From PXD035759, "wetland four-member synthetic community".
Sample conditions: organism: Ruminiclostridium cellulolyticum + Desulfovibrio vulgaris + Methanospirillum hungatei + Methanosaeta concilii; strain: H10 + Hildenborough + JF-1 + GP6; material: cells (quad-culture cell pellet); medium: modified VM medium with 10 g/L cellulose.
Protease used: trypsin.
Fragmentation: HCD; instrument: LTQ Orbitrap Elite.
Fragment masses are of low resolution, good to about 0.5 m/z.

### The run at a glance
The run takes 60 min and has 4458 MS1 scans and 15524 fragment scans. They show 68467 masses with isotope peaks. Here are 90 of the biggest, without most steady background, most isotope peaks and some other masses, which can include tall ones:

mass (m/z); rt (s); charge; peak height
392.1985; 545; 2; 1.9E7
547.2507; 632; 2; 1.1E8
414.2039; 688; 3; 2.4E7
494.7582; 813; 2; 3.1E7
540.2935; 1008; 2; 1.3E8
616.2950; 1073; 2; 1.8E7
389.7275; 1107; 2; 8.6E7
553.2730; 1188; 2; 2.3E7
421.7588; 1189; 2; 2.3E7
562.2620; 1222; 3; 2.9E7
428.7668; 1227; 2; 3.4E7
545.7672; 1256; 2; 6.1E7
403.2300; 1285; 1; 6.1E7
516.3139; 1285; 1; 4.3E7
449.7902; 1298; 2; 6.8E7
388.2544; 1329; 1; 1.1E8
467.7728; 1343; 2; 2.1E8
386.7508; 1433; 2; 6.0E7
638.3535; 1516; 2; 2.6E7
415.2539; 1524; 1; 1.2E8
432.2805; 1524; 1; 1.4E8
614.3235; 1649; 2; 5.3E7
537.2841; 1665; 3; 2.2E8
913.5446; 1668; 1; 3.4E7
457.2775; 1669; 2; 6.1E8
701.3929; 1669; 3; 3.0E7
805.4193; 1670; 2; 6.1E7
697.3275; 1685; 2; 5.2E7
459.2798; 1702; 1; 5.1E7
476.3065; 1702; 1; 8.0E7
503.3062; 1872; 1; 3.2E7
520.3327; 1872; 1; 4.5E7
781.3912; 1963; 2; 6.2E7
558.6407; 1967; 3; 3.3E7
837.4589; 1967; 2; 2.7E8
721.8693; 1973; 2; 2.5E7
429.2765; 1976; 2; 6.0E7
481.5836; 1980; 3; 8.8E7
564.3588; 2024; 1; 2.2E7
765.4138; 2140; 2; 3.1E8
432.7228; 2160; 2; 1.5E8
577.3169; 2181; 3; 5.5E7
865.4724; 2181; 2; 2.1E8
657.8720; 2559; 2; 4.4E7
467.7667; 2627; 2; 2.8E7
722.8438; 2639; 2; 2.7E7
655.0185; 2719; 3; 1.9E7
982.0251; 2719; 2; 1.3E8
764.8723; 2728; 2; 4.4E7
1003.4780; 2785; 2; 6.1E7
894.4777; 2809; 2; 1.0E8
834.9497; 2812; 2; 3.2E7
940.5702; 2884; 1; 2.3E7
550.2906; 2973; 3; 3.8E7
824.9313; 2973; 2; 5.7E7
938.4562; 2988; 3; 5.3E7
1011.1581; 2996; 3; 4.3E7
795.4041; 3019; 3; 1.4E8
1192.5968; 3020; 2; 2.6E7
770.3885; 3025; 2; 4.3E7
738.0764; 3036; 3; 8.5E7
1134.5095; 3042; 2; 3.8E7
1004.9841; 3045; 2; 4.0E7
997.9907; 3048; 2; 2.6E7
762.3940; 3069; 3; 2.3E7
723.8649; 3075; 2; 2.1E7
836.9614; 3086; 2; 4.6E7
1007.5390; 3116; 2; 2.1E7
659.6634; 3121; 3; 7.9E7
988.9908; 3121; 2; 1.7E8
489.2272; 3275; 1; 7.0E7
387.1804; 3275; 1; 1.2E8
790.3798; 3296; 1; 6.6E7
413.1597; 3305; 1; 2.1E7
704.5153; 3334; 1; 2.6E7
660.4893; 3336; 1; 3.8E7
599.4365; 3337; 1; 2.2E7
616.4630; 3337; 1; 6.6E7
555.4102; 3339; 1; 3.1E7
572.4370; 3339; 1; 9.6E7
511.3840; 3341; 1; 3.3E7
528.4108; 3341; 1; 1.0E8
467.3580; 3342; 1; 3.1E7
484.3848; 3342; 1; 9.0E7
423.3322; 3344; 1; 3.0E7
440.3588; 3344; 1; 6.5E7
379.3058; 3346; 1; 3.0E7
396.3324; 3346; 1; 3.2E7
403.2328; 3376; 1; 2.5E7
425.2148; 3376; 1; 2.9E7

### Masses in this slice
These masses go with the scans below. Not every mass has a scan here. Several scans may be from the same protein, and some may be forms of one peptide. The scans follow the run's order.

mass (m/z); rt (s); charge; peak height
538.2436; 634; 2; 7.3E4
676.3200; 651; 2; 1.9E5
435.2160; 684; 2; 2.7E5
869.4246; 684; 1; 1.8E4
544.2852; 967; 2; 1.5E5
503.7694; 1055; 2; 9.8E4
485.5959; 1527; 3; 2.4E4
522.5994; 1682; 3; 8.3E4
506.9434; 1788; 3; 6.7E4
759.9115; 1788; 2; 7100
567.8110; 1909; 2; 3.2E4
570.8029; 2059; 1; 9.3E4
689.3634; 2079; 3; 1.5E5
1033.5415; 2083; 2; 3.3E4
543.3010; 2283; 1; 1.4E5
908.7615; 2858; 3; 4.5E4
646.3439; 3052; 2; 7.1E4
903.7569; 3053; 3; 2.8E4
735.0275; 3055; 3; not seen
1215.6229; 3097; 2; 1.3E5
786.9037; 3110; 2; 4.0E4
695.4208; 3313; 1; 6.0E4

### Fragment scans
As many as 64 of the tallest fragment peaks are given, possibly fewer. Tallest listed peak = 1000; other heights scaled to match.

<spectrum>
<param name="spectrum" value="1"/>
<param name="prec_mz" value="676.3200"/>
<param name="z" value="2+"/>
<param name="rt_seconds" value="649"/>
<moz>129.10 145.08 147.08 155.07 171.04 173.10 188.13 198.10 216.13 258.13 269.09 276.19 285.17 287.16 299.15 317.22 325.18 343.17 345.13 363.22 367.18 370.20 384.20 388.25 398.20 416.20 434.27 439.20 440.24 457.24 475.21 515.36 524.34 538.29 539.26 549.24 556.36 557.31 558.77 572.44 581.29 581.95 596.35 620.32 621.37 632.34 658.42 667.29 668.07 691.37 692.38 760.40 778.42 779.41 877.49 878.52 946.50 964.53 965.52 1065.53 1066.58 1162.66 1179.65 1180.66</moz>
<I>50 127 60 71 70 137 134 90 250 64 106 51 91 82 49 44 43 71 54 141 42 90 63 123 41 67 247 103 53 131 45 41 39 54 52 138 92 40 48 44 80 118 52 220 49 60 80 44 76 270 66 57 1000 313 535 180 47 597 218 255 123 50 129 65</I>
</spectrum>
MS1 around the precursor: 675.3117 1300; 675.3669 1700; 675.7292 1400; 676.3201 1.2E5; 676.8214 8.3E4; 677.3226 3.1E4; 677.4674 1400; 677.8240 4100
Putative peptide: ATNTSVSAADASEK
Confidence: 99%
Close rivals: nothing close
Source protein: cellulase (Ccel_0920, B8I8Q5)
Marked peaks:
- y1-H2O, 129.10
- a2, 145.08
- y1, 147.08
- b2-H2O, 155.07
- b2, 173.10
- y2-H2O, 258.13
- b3-H2O, 269.09
- y2, 276.19
- b3, 287.16
- y3-H2O, 345.13
- y3, 363.22
- b4-H2O, 370.20
- b4, 388.25
- y4-H2O, 416.20
- y4, 434.27
- y9 2+, 439.20
- b5-H2O, 457.24
- b5, 475.21
- y11-H2O 2+, 524.34
- y5, 549.24
- b6-H2O, 556.36
- y12-H2O 2+, 581.29
- y6, 620.32
- y6 13C, 621.37
- y7, 691.37
- y7 13C, 692.38
- y8-H2O, 760.40
- y8, 778.42
- y8 13C, 779.41
- y9, 877.49
- y9 13C, 878.52
- y10-H2O, 946.50
- y10, 964.53
- y10 13C, 965.52
- y11, 1065.53
- y11 13C, 1066.58
- y12-NH3, 1162.66
- y12, 1179.65
- y12 13C, 1180.66

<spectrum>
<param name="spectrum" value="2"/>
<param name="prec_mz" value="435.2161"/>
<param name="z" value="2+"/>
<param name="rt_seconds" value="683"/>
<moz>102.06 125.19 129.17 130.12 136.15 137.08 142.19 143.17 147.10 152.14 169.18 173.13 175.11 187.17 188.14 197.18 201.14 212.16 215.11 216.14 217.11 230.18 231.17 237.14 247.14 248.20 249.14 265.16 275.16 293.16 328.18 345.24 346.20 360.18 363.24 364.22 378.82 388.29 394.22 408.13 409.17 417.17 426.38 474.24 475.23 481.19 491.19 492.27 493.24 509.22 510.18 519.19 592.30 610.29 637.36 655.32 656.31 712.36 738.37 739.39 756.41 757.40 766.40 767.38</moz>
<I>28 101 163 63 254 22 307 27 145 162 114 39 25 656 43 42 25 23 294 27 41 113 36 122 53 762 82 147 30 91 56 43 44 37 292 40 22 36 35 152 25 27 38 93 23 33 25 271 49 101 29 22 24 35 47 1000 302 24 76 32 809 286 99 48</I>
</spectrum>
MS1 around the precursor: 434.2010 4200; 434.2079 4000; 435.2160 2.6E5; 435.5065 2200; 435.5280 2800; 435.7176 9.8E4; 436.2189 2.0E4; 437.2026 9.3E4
Putative peptide: LTYEDTK
Confidence: 99%
Close rivals: nothing close
Source protein: Endolytic murein transglycosylase (mltG, B8I200)
Marked peaks:
- y1-H2O, 129.17
- imm. Y, 136.15
- y1, 147.10
- a2, 187.17
- b2-H2O, 197.18
- b2, 215.11
- y2-H2O, 230.18
- y2, 248.20
- y5 2+, 328.18
- y3-H2O, 345.24
- y3-NH3, 346.20
- b3-H2O, 360.18
- y3, 363.24
- y3 13C, 364.22
- y4-H2O, 474.24
- y4, 492.27
- y4 13C, 493.24
- y5-H2O, 637.36
- y5, 655.32
- y5 13C, 656.31
- y6-H2O, 738.37
- y6, 756.41
- y6 13C, 757.40

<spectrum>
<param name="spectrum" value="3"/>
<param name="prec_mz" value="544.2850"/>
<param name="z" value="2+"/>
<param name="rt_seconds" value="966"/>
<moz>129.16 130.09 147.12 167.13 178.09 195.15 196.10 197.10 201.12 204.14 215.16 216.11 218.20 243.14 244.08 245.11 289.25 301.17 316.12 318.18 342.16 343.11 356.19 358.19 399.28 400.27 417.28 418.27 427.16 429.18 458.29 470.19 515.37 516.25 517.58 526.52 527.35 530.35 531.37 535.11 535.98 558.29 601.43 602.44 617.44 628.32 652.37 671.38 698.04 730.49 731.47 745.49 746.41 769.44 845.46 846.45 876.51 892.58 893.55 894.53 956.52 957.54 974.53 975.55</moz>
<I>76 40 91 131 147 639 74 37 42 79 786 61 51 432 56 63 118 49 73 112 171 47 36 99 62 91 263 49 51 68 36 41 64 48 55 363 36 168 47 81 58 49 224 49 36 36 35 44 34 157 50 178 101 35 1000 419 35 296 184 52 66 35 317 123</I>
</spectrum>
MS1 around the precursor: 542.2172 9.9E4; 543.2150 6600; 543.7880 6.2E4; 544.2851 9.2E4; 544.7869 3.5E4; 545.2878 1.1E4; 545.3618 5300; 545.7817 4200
Putative peptide: LEDEAIQAAK
Confidence: 99%
Close rivals: nothing close
Source protein: Glycoside hydrolase family 3 domain protein (Ccel_2454, B8I618)
Marked peaks:
- y1-H2O, 129.16
- y1, 147.12
- y2-NH3, 201.12
- a2, 215.16
- y2, 218.20
- b2, 243.14
- y3, 289.25
- y6 2+, 301.17
- b3, 358.19
- y4-H2O, 399.28
- y4-NH3, 400.27
- y4, 417.28
- y4 13C, 418.27
- y5, 530.35
- y5 13C, 531.37
- precursor-H2O 2+, 535.11
- b5, 558.29
- y6, 601.43
- y6 13C, 602.44
- b6, 671.38
- y7, 730.49
- y7 13C, 731.47
- y8, 845.46
- y8 13C, 846.45
- y9-H2O, 956.52
- y9, 974.53
- y9 13C, 975.55

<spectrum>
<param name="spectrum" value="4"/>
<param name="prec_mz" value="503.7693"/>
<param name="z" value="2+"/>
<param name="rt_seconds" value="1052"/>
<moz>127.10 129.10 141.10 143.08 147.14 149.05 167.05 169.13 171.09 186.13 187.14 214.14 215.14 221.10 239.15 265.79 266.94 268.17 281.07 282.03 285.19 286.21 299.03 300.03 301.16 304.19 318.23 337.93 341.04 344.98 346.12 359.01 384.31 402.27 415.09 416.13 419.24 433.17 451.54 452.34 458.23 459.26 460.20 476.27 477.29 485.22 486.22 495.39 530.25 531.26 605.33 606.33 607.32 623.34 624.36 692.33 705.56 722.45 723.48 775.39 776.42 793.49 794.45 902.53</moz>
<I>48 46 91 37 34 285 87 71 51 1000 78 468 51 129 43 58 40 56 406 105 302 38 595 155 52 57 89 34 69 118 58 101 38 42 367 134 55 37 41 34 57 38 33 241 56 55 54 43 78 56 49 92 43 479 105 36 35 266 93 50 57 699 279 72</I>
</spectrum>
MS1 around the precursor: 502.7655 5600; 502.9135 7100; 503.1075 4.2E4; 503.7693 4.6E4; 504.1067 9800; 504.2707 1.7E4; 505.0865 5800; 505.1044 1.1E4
Putative peptide: NVAVFGTNGK
Confidence: 99%
Close rivals: nothing close
Source protein: Flavodoxin/nitric oxide synthase (Ccel_2544, B8I6A7)
Marked peaks:
- y1-H2O, 129.10
- y1, 147.14
- a2, 186.13
- b2, 214.14
- b3-NH3, 268.17
- b3, 285.19
- y3, 318.23
- b4, 384.31
- y4-NH3, 402.27
- y4, 419.24
- y5-H2O, 458.23
- y5, 476.27
- y5 13C, 477.29
- y6-H2O, 605.33
- y6-NH3, 606.33
- y6-NH3 13C, 607.32
- y6, 623.34
- y6 13C, 624.36
- y7, 722.45
- y7 13C, 723.48
- y8-NH3, 776.42
- y8, 793.49
- y8 13C, 794.45

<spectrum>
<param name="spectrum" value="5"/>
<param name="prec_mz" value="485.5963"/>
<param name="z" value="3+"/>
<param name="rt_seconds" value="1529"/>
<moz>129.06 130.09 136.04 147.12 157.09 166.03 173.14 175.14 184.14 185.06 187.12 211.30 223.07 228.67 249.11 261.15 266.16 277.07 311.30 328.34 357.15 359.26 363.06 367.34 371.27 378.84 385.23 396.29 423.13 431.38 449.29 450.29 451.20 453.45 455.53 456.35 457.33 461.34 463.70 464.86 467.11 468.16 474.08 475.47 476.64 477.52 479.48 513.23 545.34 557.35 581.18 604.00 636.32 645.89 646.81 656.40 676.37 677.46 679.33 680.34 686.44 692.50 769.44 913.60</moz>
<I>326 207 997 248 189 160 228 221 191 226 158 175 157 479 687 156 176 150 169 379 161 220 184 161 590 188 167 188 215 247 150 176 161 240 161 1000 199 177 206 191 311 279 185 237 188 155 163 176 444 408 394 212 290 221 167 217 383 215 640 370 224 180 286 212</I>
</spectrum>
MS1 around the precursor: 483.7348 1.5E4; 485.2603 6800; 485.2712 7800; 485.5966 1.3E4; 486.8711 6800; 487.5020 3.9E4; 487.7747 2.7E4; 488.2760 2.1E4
Putative peptide: YLQHNIETPLAR
Confidence: 99%
Close rivals: nothing close
Source protein: Chaperone protein ClpB (clpB, Q72AW6, Nitratidesulfovibrio vulgaris)
Marked peaks:
- imm. Y, 136.04
- y1, 175.14
- y4 2+, 228.67
- a2, 249.11
- b2, 277.07
- y3, 359.26
- b6 2+, 385.23
- y4, 456.35
- y5, 557.35
- b5, 656.40
- y6, 686.44
- b6, 769.44
- y8, 913.60

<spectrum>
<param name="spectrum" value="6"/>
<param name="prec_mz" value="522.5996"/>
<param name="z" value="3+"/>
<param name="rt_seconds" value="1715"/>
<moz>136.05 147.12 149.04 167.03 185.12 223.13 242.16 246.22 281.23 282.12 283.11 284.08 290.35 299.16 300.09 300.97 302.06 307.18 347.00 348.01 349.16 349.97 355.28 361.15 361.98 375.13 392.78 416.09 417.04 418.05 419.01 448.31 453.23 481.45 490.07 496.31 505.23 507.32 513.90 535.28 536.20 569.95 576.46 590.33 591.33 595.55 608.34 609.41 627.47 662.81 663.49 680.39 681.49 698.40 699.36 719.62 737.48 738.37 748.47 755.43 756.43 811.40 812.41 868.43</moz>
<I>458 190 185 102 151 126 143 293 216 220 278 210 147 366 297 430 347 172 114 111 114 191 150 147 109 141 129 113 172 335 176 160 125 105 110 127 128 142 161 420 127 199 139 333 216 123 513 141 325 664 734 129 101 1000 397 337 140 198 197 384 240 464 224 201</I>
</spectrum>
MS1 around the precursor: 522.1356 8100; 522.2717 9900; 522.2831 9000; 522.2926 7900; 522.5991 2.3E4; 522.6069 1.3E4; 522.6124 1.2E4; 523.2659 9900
Putative peptide: KYTNTFIYSSDVK
Confidence: 99%
Close rivals: nothing close
Source protein: cellulase (Ccel_0920, B8I8Q5)
Marked peaks:
- imm. Y, 136.05
- y1, 147.12
- y2, 246.22
- y6 2+, 349.97
- y3, 361.15
- y4, 448.31
- b4, 507.32
- y5, 535.28
- y5 13C, 536.20
- b5-H2O, 590.33
- b5, 608.34
- b5 13C, 609.41
- y6, 698.40
- y6 13C, 699.36
- y12 2+, 719.62
- b6, 755.43
- b6 13C, 756.43
- y7, 811.40
- y7 13C, 812.41
- b7, 868.43

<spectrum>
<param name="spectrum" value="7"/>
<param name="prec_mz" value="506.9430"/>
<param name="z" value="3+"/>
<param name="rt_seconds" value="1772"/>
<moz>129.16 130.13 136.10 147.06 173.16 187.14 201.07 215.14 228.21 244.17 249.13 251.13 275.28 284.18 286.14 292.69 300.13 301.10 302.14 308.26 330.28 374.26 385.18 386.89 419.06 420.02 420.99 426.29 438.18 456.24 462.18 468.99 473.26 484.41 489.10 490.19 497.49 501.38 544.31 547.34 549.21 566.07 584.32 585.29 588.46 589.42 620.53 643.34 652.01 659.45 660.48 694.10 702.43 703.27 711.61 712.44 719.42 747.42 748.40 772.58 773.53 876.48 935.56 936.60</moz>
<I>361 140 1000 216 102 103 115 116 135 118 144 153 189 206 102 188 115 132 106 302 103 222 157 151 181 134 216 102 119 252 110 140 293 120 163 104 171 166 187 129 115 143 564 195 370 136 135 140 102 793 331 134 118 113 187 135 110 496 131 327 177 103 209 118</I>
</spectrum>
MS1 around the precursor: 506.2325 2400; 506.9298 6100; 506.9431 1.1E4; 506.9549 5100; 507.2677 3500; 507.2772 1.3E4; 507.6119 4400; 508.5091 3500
Putative peptide: PGETAQYLADVVKK
Confidence: 99%
Close rivals: nothing close
Source protein: cellulase (Ccel_0920, B8I8Q5)
Marked peaks:
- y1-H2O, 129.16
- imm. Y, 136.10
- y1, 147.06
- y2, 275.28
- b3, 284.18
- y6 2+, 330.28
- y3 or b7 2+, 374.26
- b4, 385.18
- y7 2+, 386.89
- b5, 456.24
- y4, 473.26
- b6, 584.32
- b6 13C, 585.29
- y5, 588.46
- y5 13C, 589.42
- y6, 659.45
- y6 13C, 660.48
- y13 2+, 711.61
- b7, 747.42
- b7 13C, 748.40
- y7, 772.58
- y7 13C, 773.53
- y8, 935.56
- y8 13C, 936.60

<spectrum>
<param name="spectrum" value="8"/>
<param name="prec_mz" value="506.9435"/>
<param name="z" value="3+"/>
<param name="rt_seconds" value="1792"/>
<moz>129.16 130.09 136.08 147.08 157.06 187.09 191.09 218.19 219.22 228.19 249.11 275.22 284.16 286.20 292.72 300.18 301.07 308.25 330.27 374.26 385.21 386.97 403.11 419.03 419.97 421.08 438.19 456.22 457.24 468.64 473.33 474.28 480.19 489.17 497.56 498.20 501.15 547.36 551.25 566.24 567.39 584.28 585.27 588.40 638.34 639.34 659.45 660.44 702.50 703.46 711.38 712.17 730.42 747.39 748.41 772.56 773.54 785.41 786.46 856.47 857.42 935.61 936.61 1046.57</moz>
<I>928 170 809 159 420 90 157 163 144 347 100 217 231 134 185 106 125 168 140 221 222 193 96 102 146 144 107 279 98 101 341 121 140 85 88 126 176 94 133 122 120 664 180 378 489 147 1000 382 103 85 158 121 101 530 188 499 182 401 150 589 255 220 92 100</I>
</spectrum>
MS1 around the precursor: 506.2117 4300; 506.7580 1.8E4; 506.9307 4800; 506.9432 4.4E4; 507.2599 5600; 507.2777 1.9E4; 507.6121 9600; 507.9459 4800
Same precursor as scan 7 and at about the same time. Shared peaks include scan 7's y4, y5, y6, y6 2+, y7, y7 2+, y8 and y13 2+.
Putative peptide: PGETAQYLADVVKK
Confidence: 99%
Close rivals: nothing close
Source protein: cellulase (Ccel_0920, B8I8Q5)
Marked peaks:
- y1-H2O, 129.16
- imm. Y, 136.08
- y1, 147.08
- y2, 275.22
- b3, 284.16
- y6 2+, 330.27
- y3 or b7 2+, 374.26
- b4, 385.21
- y7 2+, 386.97
- b5-H2O, 438.19
- b5, 456.22
- b5 13C, 457.24
- y8 2+ or y13-H2O 3+, 468.64
- y4, 473.33
- y4 13C, 474.28
- precursor-H2O 3+, 501.15
- b6, 584.28
- b6 13C, 585.27
- y5, 588.40
- y6, 659.45
- y6 13C, 660.44
- y13 2+, 711.38
- b7, 747.39
- b7 13C, 748.41
- y7, 772.56
- y7 13C, 773.54
- y8, 935.61
- y8 13C, 936.61
- b10 or y9-NH3, 1046.57

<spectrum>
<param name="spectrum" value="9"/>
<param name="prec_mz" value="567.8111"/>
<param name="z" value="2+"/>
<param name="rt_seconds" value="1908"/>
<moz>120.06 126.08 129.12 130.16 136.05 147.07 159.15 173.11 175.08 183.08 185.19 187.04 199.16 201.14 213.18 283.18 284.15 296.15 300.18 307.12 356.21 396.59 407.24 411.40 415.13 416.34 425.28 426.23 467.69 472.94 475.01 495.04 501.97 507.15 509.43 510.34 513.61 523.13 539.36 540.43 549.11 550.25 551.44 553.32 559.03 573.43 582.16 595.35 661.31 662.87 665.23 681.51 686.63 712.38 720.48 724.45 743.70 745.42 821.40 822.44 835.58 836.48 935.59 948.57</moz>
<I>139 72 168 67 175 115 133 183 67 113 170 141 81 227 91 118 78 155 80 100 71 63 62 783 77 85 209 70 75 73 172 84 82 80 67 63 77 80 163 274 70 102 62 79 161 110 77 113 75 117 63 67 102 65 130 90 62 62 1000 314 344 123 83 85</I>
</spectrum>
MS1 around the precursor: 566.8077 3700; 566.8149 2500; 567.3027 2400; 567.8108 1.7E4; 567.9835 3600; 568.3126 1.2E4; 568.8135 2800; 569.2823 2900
Putative peptide: VTIPEGLSYR
Confidence: 99%
Close rivals: nothing close
Source protein: Endolytic murein transglycosylase (mltG, B8I200)
Marked peaks:
- imm. Y, 136.05
- a2, 173.11
- y1, 175.08
- b2-H2O, 183.08
- b2, 201.14
- b3-H2O, 296.15
- y3-H2O, 407.24
- y7 2+ or b4, 411.40
- y3, 425.28
- y3 13C, 426.23
- b5, 540.43
- precursor-H2O 2+, 559.03
- y5, 595.35
- y6, 724.45
- y7, 821.40
- y7 13C, 822.44

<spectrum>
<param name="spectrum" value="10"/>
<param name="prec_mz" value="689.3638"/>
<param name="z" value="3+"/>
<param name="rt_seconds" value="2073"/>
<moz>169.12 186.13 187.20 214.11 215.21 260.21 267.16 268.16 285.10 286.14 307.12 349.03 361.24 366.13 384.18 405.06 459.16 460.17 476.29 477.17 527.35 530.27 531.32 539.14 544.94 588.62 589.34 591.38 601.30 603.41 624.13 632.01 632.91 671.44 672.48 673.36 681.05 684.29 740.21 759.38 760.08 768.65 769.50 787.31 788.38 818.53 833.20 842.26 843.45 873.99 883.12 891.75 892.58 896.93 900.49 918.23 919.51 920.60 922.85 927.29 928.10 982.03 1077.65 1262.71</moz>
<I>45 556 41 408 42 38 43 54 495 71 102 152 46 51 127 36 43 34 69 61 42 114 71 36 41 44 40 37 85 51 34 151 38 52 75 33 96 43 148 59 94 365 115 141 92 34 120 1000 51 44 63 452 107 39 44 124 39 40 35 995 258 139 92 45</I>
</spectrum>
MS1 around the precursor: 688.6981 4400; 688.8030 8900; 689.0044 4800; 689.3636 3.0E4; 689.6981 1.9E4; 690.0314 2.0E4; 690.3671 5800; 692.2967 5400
Relative to scan 4, this peptide measures about 1059.55 Da heavier. The peaks in common include that scan's b2, b3 and b4.
Putative peptide: NVAVFGTN(deam)GKGTTGTAIDTIK
Confidence: 95%
Close rivals: nothing close
Source protein: Flavodoxin/nitric oxide synthase (Ccel_2544, B8I6A7)
Marked peaks:
- a2, 186.13
- b2, 214.11
- y2, 260.21
- b3-H2O, 267.16
- b3-NH3, 268.16
- b3, 285.10
- y3, 361.24
- b4-H2O, 366.13
- b4, 384.18
- y4, 476.29
- y11-H2O 2+, 530.27
- y5, 589.34
- y12 2+, 603.41
- y13 2+, 632.01
- y15 2+, 740.21
- y16 2+, 768.65
- y8, 818.53
- y17 2+, 842.26
- y18 2+, 891.75
- y19-H2O 2+, 918.23
- y9, 919.51
- y19 2+, 927.29
- y11, 1077.65
- y13, 1262.71

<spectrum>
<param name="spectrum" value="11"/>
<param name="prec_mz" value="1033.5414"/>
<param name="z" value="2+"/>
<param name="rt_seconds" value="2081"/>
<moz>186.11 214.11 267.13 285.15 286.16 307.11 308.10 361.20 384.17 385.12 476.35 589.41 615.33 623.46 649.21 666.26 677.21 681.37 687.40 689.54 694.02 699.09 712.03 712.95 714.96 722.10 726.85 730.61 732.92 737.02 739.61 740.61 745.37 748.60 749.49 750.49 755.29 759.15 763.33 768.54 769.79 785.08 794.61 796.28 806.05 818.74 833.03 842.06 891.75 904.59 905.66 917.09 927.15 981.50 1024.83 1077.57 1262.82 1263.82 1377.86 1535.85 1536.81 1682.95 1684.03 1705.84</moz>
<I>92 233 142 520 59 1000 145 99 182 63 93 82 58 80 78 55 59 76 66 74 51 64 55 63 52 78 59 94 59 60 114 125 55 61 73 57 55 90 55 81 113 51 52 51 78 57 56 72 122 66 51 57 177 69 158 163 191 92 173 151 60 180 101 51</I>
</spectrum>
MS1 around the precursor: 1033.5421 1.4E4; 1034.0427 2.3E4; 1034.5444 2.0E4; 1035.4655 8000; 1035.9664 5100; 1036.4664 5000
Same neutral mass as scan 10, in a different charge state and at about the same time. Recurring here: scan 10's y5, y8, y11, y13, y16 2+, y17 2+, y18 2+ and y19 2+.
Putative peptide: NVAVFGTN(deam)GKGTTGTAIDTIK
Confidence: 95%
Close rivals: nothing close
Source protein: Flavodoxin/nitric oxide synthase (Ccel_2544, B8I6A7)
Marked peaks:
- a2, 186.11
- b2, 214.11
- b3-H2O, 267.13
- b3, 285.15
- y3, 361.20
- b4, 384.17
- b4 13C, 385.12
- y4, 476.35
- y5, 589.41
- b16 2+, 739.61
- y16 2+, 768.54
- y8, 818.74
- y17-H2O 2+, 833.03
- y17 2+, 842.06
- y18 2+, 891.75
- y19 2+, 927.15
- precursor-H2O 2+, 1024.83
- y11, 1077.57
- y13, 1262.82
- y13 13C, 1263.82
- y14, 1377.86
- y16, 1535.85
- y16 13C, 1536.81
- y17, 1682.95
- y17 13C, 1684.03
- b18, 1705.84

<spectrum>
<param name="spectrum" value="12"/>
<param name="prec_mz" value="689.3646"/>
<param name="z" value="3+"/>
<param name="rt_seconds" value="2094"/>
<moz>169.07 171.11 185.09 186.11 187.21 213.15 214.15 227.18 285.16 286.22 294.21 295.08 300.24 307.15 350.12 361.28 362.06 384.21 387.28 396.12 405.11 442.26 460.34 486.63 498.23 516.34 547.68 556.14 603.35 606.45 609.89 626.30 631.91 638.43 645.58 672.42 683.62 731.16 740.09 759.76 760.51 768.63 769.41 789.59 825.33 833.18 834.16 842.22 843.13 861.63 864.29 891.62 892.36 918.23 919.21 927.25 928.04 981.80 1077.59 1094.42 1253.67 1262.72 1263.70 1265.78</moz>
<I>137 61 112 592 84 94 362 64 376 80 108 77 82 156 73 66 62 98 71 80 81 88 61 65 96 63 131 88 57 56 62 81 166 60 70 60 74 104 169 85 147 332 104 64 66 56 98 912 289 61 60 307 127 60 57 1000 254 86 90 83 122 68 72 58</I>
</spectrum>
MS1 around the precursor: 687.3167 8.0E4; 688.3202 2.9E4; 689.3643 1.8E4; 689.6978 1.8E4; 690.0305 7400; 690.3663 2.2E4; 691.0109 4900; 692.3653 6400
Same precursor as scan 10 and at about the same time. Recurring here: that scan's y12 2+, y13, y13 2+, y15 2+, y16 2+, y17 2+, y18 2+ and y19 2+.
Putative peptide: NVAVFGTN(deam)GKGTTGTAIDTIK
Confidence: 95%
Close rivals: nothing close
Source protein: Flavodoxin/nitric oxide synthase (Ccel_2544, B8I6A7)
Marked peaks:
- a2, 186.11
- b2, 214.15
- b3, 285.16
- y3, 361.28
- b4, 384.21
- y12 2+, 603.35
- y13 2+, 631.91
- b7-NH3, 672.42
- precursor-H2O 3+, 683.62
- y15 2+, 740.09
- y16 2+, 768.63
- y17 2+, 842.22
- b9, 861.63
- y18 2+, 891.62
- y19 2+, 927.25
- y11, 1077.59
- y13, 1262.72

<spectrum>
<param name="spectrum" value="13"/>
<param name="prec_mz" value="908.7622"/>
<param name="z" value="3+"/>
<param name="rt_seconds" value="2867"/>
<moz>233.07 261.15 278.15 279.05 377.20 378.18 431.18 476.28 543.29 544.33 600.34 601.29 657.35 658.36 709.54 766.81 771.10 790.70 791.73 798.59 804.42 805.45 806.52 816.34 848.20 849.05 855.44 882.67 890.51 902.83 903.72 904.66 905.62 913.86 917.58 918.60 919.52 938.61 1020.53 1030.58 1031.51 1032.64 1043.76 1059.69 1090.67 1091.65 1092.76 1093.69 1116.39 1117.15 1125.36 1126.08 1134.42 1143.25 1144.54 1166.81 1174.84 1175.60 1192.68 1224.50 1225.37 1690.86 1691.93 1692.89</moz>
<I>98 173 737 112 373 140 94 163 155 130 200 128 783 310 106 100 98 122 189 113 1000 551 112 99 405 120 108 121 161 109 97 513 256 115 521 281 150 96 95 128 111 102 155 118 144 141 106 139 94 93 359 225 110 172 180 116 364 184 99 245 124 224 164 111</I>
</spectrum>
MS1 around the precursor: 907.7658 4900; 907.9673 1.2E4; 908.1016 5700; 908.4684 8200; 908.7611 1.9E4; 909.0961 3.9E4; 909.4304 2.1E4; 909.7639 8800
Putative peptide: YNVVYLM(ox)HGGGEDENLLFGGPGQNK
Confidence: 99%
Close rivals: nothing close
Source protein: cellulase (Ccel_0920, B8I8Q5)
Marked peaks:
- y2, 261.15
- b2, 278.15
- b3, 377.20
- b4, 476.28
- y5, 543.29
- y6, 600.34
- y7, 657.35
- y7 13C, 658.36
- y8, 804.42
- y8 13C, 805.45
- b15 2+, 848.20
- precursor-H2O 3+, 902.83
- b16 2+, 904.66
- y18 2+, 913.86
- y9, 917.58
- y9 13C, 918.60
- y10, 1030.58
- y20 2+, 1043.76
- y21 2+, 1125.36
- y11, 1144.54
- y22 2+, 1174.84

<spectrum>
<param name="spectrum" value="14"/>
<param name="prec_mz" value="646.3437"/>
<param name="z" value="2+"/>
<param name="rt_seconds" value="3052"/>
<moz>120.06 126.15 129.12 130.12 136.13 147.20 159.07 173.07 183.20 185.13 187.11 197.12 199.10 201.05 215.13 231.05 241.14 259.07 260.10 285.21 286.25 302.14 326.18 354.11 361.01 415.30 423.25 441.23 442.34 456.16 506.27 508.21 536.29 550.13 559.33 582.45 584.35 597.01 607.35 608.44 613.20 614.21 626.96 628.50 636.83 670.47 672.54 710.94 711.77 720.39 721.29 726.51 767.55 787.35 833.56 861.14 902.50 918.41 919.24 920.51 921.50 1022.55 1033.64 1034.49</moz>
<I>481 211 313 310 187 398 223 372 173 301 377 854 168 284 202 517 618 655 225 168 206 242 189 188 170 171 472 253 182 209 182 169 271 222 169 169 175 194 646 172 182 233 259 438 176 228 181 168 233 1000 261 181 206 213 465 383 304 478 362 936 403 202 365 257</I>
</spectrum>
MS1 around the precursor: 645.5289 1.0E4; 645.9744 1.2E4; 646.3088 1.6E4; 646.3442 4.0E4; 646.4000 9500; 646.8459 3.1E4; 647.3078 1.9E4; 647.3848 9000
Putative peptide: EEISLITDMLK
Confidence: 99%
Close rivals: nothing close
Source protein: Transcriptional regulator, XRE family (Ccel_2793, B8I7M0)
Marked peaks:
- y1-H2O, 129.12
- y1, 147.20
- a2, 231.05
- b2-H2O, 241.14
- b2, 259.07
- b3-H2O, 354.11
- y6 2+, 361.01
- b4-H2O, 441.23
- y4, 506.27
- y5, 607.35
- y5 13C, 608.44
- y6, 720.39
- y6 13C, 721.29
- y7, 833.56
- y8, 920.51
- y8 13C, 921.50
- y9, 1033.64
- y9 13C, 1034.49

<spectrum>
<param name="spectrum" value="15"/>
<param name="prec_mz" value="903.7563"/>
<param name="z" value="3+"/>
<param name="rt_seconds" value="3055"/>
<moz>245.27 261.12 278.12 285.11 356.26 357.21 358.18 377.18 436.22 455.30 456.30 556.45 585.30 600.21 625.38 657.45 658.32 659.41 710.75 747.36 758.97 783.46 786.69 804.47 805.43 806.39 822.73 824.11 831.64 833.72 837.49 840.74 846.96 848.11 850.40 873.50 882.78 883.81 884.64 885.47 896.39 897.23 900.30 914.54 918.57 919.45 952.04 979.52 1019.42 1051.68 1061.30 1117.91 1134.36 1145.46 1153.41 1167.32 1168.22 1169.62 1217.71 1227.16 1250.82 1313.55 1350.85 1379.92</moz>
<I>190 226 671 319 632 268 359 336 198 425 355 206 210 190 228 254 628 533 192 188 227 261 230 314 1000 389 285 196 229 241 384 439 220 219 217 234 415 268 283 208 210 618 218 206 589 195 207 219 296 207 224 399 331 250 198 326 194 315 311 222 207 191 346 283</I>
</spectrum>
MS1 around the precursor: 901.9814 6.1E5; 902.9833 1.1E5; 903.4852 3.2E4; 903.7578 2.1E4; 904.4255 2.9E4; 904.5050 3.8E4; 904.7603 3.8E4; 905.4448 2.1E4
Compared with scan 13, this peptide measures about 15.02 Da lighter. The peaks in common include that scan's b2 and b3. Moved by the same mass, divided by the ion's charge: scan 13's y21 2+ to 1117.91, y22 2+ to 1167.32.
Putative peptide: YNVVYLMHGGGEDENLLFGGPGQN(deam)K
Confidence: 55%
Close rivals: YNVVYLMHGGGEDENLLFGGPGQ(deam)NK (confidence 30%); something else (confidence 15%)
Source protein: cellulase (Ccel_0920, B8I8Q5)
Marked peaks, assuming the first:
- b2-NH3, 261.12
- b2, 278.12
- b3, 377.18
- y7, 658.32
- y8, 805.43
- y8 13C, 806.39
- b16 2+, 896.39
- y9, 918.57
- y9 13C, 919.45
- y19 2+, 979.52
- y21 2+, 1117.91
- y11, 1145.46
- y22 2+, 1167.32

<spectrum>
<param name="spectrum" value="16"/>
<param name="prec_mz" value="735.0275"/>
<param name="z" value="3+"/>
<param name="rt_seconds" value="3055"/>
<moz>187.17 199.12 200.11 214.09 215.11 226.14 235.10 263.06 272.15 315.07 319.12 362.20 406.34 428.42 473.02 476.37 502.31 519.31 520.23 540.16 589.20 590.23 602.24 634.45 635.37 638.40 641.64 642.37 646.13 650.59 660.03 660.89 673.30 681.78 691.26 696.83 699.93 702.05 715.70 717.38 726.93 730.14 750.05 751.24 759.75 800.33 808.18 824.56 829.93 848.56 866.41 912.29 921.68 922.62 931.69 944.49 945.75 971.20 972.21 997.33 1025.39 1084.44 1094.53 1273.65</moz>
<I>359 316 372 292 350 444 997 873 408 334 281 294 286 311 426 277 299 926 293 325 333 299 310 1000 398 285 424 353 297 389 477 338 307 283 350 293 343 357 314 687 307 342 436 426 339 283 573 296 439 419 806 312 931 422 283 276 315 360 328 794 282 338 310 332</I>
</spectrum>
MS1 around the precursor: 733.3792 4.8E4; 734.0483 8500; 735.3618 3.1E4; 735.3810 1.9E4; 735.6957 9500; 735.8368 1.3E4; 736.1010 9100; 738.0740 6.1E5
Putative peptide: DFVNIVNKYDFDVDLSSGR
Confidence: 99%
Close rivals: nothing close
Source protein: HPrNtr domain-containing protein (Ccel_2245, B8I4T2)
Marked peaks:
- y2-H2O, 214.09
- a2, 235.10
- b2, 263.06
- y3, 319.12
- b3, 362.20
- y4, 406.34
- b4, 476.37
- y5-NH3, 502.31
- y5, 519.31
- y5 13C, 520.23
- b5, 589.20
- y6, 634.45
- y6 13C, 635.37
- y18 3+, 696.83
- y14 2+, 808.18
- y8, 848.56
- y16 2+, 921.68
- y17 2+, 971.20
- y11, 1273.65

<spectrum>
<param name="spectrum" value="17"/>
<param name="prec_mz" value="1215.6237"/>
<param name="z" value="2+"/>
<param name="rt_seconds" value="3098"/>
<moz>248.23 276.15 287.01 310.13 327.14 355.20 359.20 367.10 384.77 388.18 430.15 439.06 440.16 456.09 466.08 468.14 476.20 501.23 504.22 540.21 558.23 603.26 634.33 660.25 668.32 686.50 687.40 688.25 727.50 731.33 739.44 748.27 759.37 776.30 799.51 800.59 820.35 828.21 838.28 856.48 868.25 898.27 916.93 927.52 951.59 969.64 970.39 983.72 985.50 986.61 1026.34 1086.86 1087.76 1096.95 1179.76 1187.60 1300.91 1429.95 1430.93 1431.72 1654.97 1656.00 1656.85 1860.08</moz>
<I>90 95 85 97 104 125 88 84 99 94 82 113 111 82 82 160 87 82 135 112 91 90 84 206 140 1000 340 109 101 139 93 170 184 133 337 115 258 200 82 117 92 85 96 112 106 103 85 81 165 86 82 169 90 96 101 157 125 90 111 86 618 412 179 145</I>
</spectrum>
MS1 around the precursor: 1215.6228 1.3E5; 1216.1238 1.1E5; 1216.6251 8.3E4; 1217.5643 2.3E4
Putative peptide: GN(deam)NDVAGFPQELTTSVIPLVETK
Confidence: 65%
Close rivals: GNN(deam)DVAGFPQELTTSVIPLVETK (confidence 35%)
Source protein: cellulase (Ccel_0920, B8I8Q5)
Marked peaks, assuming the first:
- y2, 248.23
- b3, 287.01
- y3-H2O, 359.20
- y4, 476.20
- b5, 501.23
- y6, 686.50
- y6 13C, 687.40
- a8, 748.27
- b8-NH3, 759.37
- b8, 776.30
- y7, 799.51
- y7 13C, 800.59
- y15 2+, 828.21
- b9-NH3, 856.48
- y9, 985.50
- y9 13C, 986.61
- y10, 1086.86
- y10 13C, 1087.76
- y11, 1187.60
- y12, 1300.91
- y13, 1429.95
- y15, 1654.97
- y15 13C, 1656.00

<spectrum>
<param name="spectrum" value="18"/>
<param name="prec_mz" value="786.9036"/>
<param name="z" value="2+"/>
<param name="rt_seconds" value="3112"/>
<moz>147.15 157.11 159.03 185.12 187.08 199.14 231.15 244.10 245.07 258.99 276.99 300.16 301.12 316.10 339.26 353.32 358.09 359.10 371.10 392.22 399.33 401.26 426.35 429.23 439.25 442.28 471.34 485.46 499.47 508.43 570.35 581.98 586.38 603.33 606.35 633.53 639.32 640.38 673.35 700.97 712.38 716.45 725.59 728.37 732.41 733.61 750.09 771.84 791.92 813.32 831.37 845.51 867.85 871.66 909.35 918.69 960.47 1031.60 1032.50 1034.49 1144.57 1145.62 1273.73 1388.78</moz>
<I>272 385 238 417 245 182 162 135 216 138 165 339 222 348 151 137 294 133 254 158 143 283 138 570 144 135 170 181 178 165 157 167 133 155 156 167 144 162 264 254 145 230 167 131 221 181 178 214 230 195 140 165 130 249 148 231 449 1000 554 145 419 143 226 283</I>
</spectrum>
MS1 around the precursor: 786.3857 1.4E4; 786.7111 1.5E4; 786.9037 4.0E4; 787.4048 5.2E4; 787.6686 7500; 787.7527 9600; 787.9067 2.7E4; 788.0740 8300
Putative peptide: IADEIADELEDVLK
Confidence: 99%
Close rivals: nothing close
Source protein: Flavodoxin/nitric oxide synthase (Ccel_2544, B8I6A7)
Marked peaks:
- y1, 147.15
- a2, 157.11
- b2, 185.12
- b3, 300.16
- a4, 401.26
- b4, 429.23
- y5-NH3, 586.38
- y5, 603.33
- y6, 716.45
- b7, 728.37
- y7, 845.51
- y8, 960.47
- y9, 1031.60
- y9 13C, 1032.50
- y10, 1144.57
- y10 13C, 1145.62
- y11, 1273.73
- y12, 1388.78

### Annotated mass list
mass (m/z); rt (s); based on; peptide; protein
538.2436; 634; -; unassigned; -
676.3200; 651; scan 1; ATNTSVSAADASEK; cellulase (B8I8Q5)
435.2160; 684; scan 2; LTYEDTK; mltG
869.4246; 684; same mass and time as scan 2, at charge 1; LTYEDTK; mltG
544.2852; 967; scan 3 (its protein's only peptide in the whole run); LEDEAIQAAK; Glycoside hydrolase family 3 domain protein (B8I618) (rests on one peptide)
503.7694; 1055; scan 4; NVAVFGTNGK; Flavodoxin/nitric oxide synthase (B8I6A7)
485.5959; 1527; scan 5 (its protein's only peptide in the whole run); YLQHNIETPLAR; clpB (rests on one peptide)
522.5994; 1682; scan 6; KYTNTFIYSSDVK; cellulase (B8I8Q5)
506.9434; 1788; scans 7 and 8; PGETAQYLADVVKK; cellulase (B8I8Q5)
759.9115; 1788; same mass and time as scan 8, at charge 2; PGETAQYLADVVKK; cellulase (B8I8Q5)
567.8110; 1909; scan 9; VTIPEGLSYR; mltG
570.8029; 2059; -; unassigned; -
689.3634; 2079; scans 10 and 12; NVAVFGTN(deam)GKGTTGTAIDTIK; Flavodoxin/nitric oxide synthase (B8I6A7)
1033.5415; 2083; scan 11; NVAVFGTN(deam)GKGTTGTAIDTIK; Flavodoxin/nitric oxide synthase (B8I6A7)
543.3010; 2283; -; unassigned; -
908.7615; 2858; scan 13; YNVVYLM(ox)HGGGEDENLLFGGPGQNK; cellulase (B8I8Q5)
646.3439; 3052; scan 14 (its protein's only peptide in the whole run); EEISLITDMLK; Transcriptional regulator, XRE family (B8I7M0) (rests on one peptide)
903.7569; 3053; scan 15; YNVVYLMHGGGEDENLLFGGPGQN(deam)K (site uncertain); cellulase (B8I8Q5)
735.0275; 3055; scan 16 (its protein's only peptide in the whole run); DFVNIVNKYDFDVDLSSGR; HPrNtr domain-containing protein (B8I4T2) (rests on one peptide)
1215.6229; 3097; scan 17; GN(deam)NDVAGFPQELTTSVIPLVETK (site uncertain); cellulase (B8I8Q5)
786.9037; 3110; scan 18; IADEIADELEDVLK; Flavodoxin/nitric oxide synthase (B8I6A7)
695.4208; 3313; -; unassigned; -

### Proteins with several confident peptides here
- Scans 1, 6, 7, 8, 13, 15 and 17: 5 peptides of cellulase (Ccel_0920, B8I8Q5). These scans cover residues 26-39, 89-113, 141-163, 228-241 and 275-287 of its 391 residues.
- Scans 2 and 9: 2 peptides of Endolytic murein transglycosylase (mltG, B8I200). These scans cover residues 189-198 and 349-355 of its 424 residues.
- Scans 4, 10, 11, 12 and 18: 3 peptides of Flavodoxin/nitric oxide synthase (Ccel_2544, B8I6A7). These scans cover residues 17-30 and 75-95 of its 146 residues.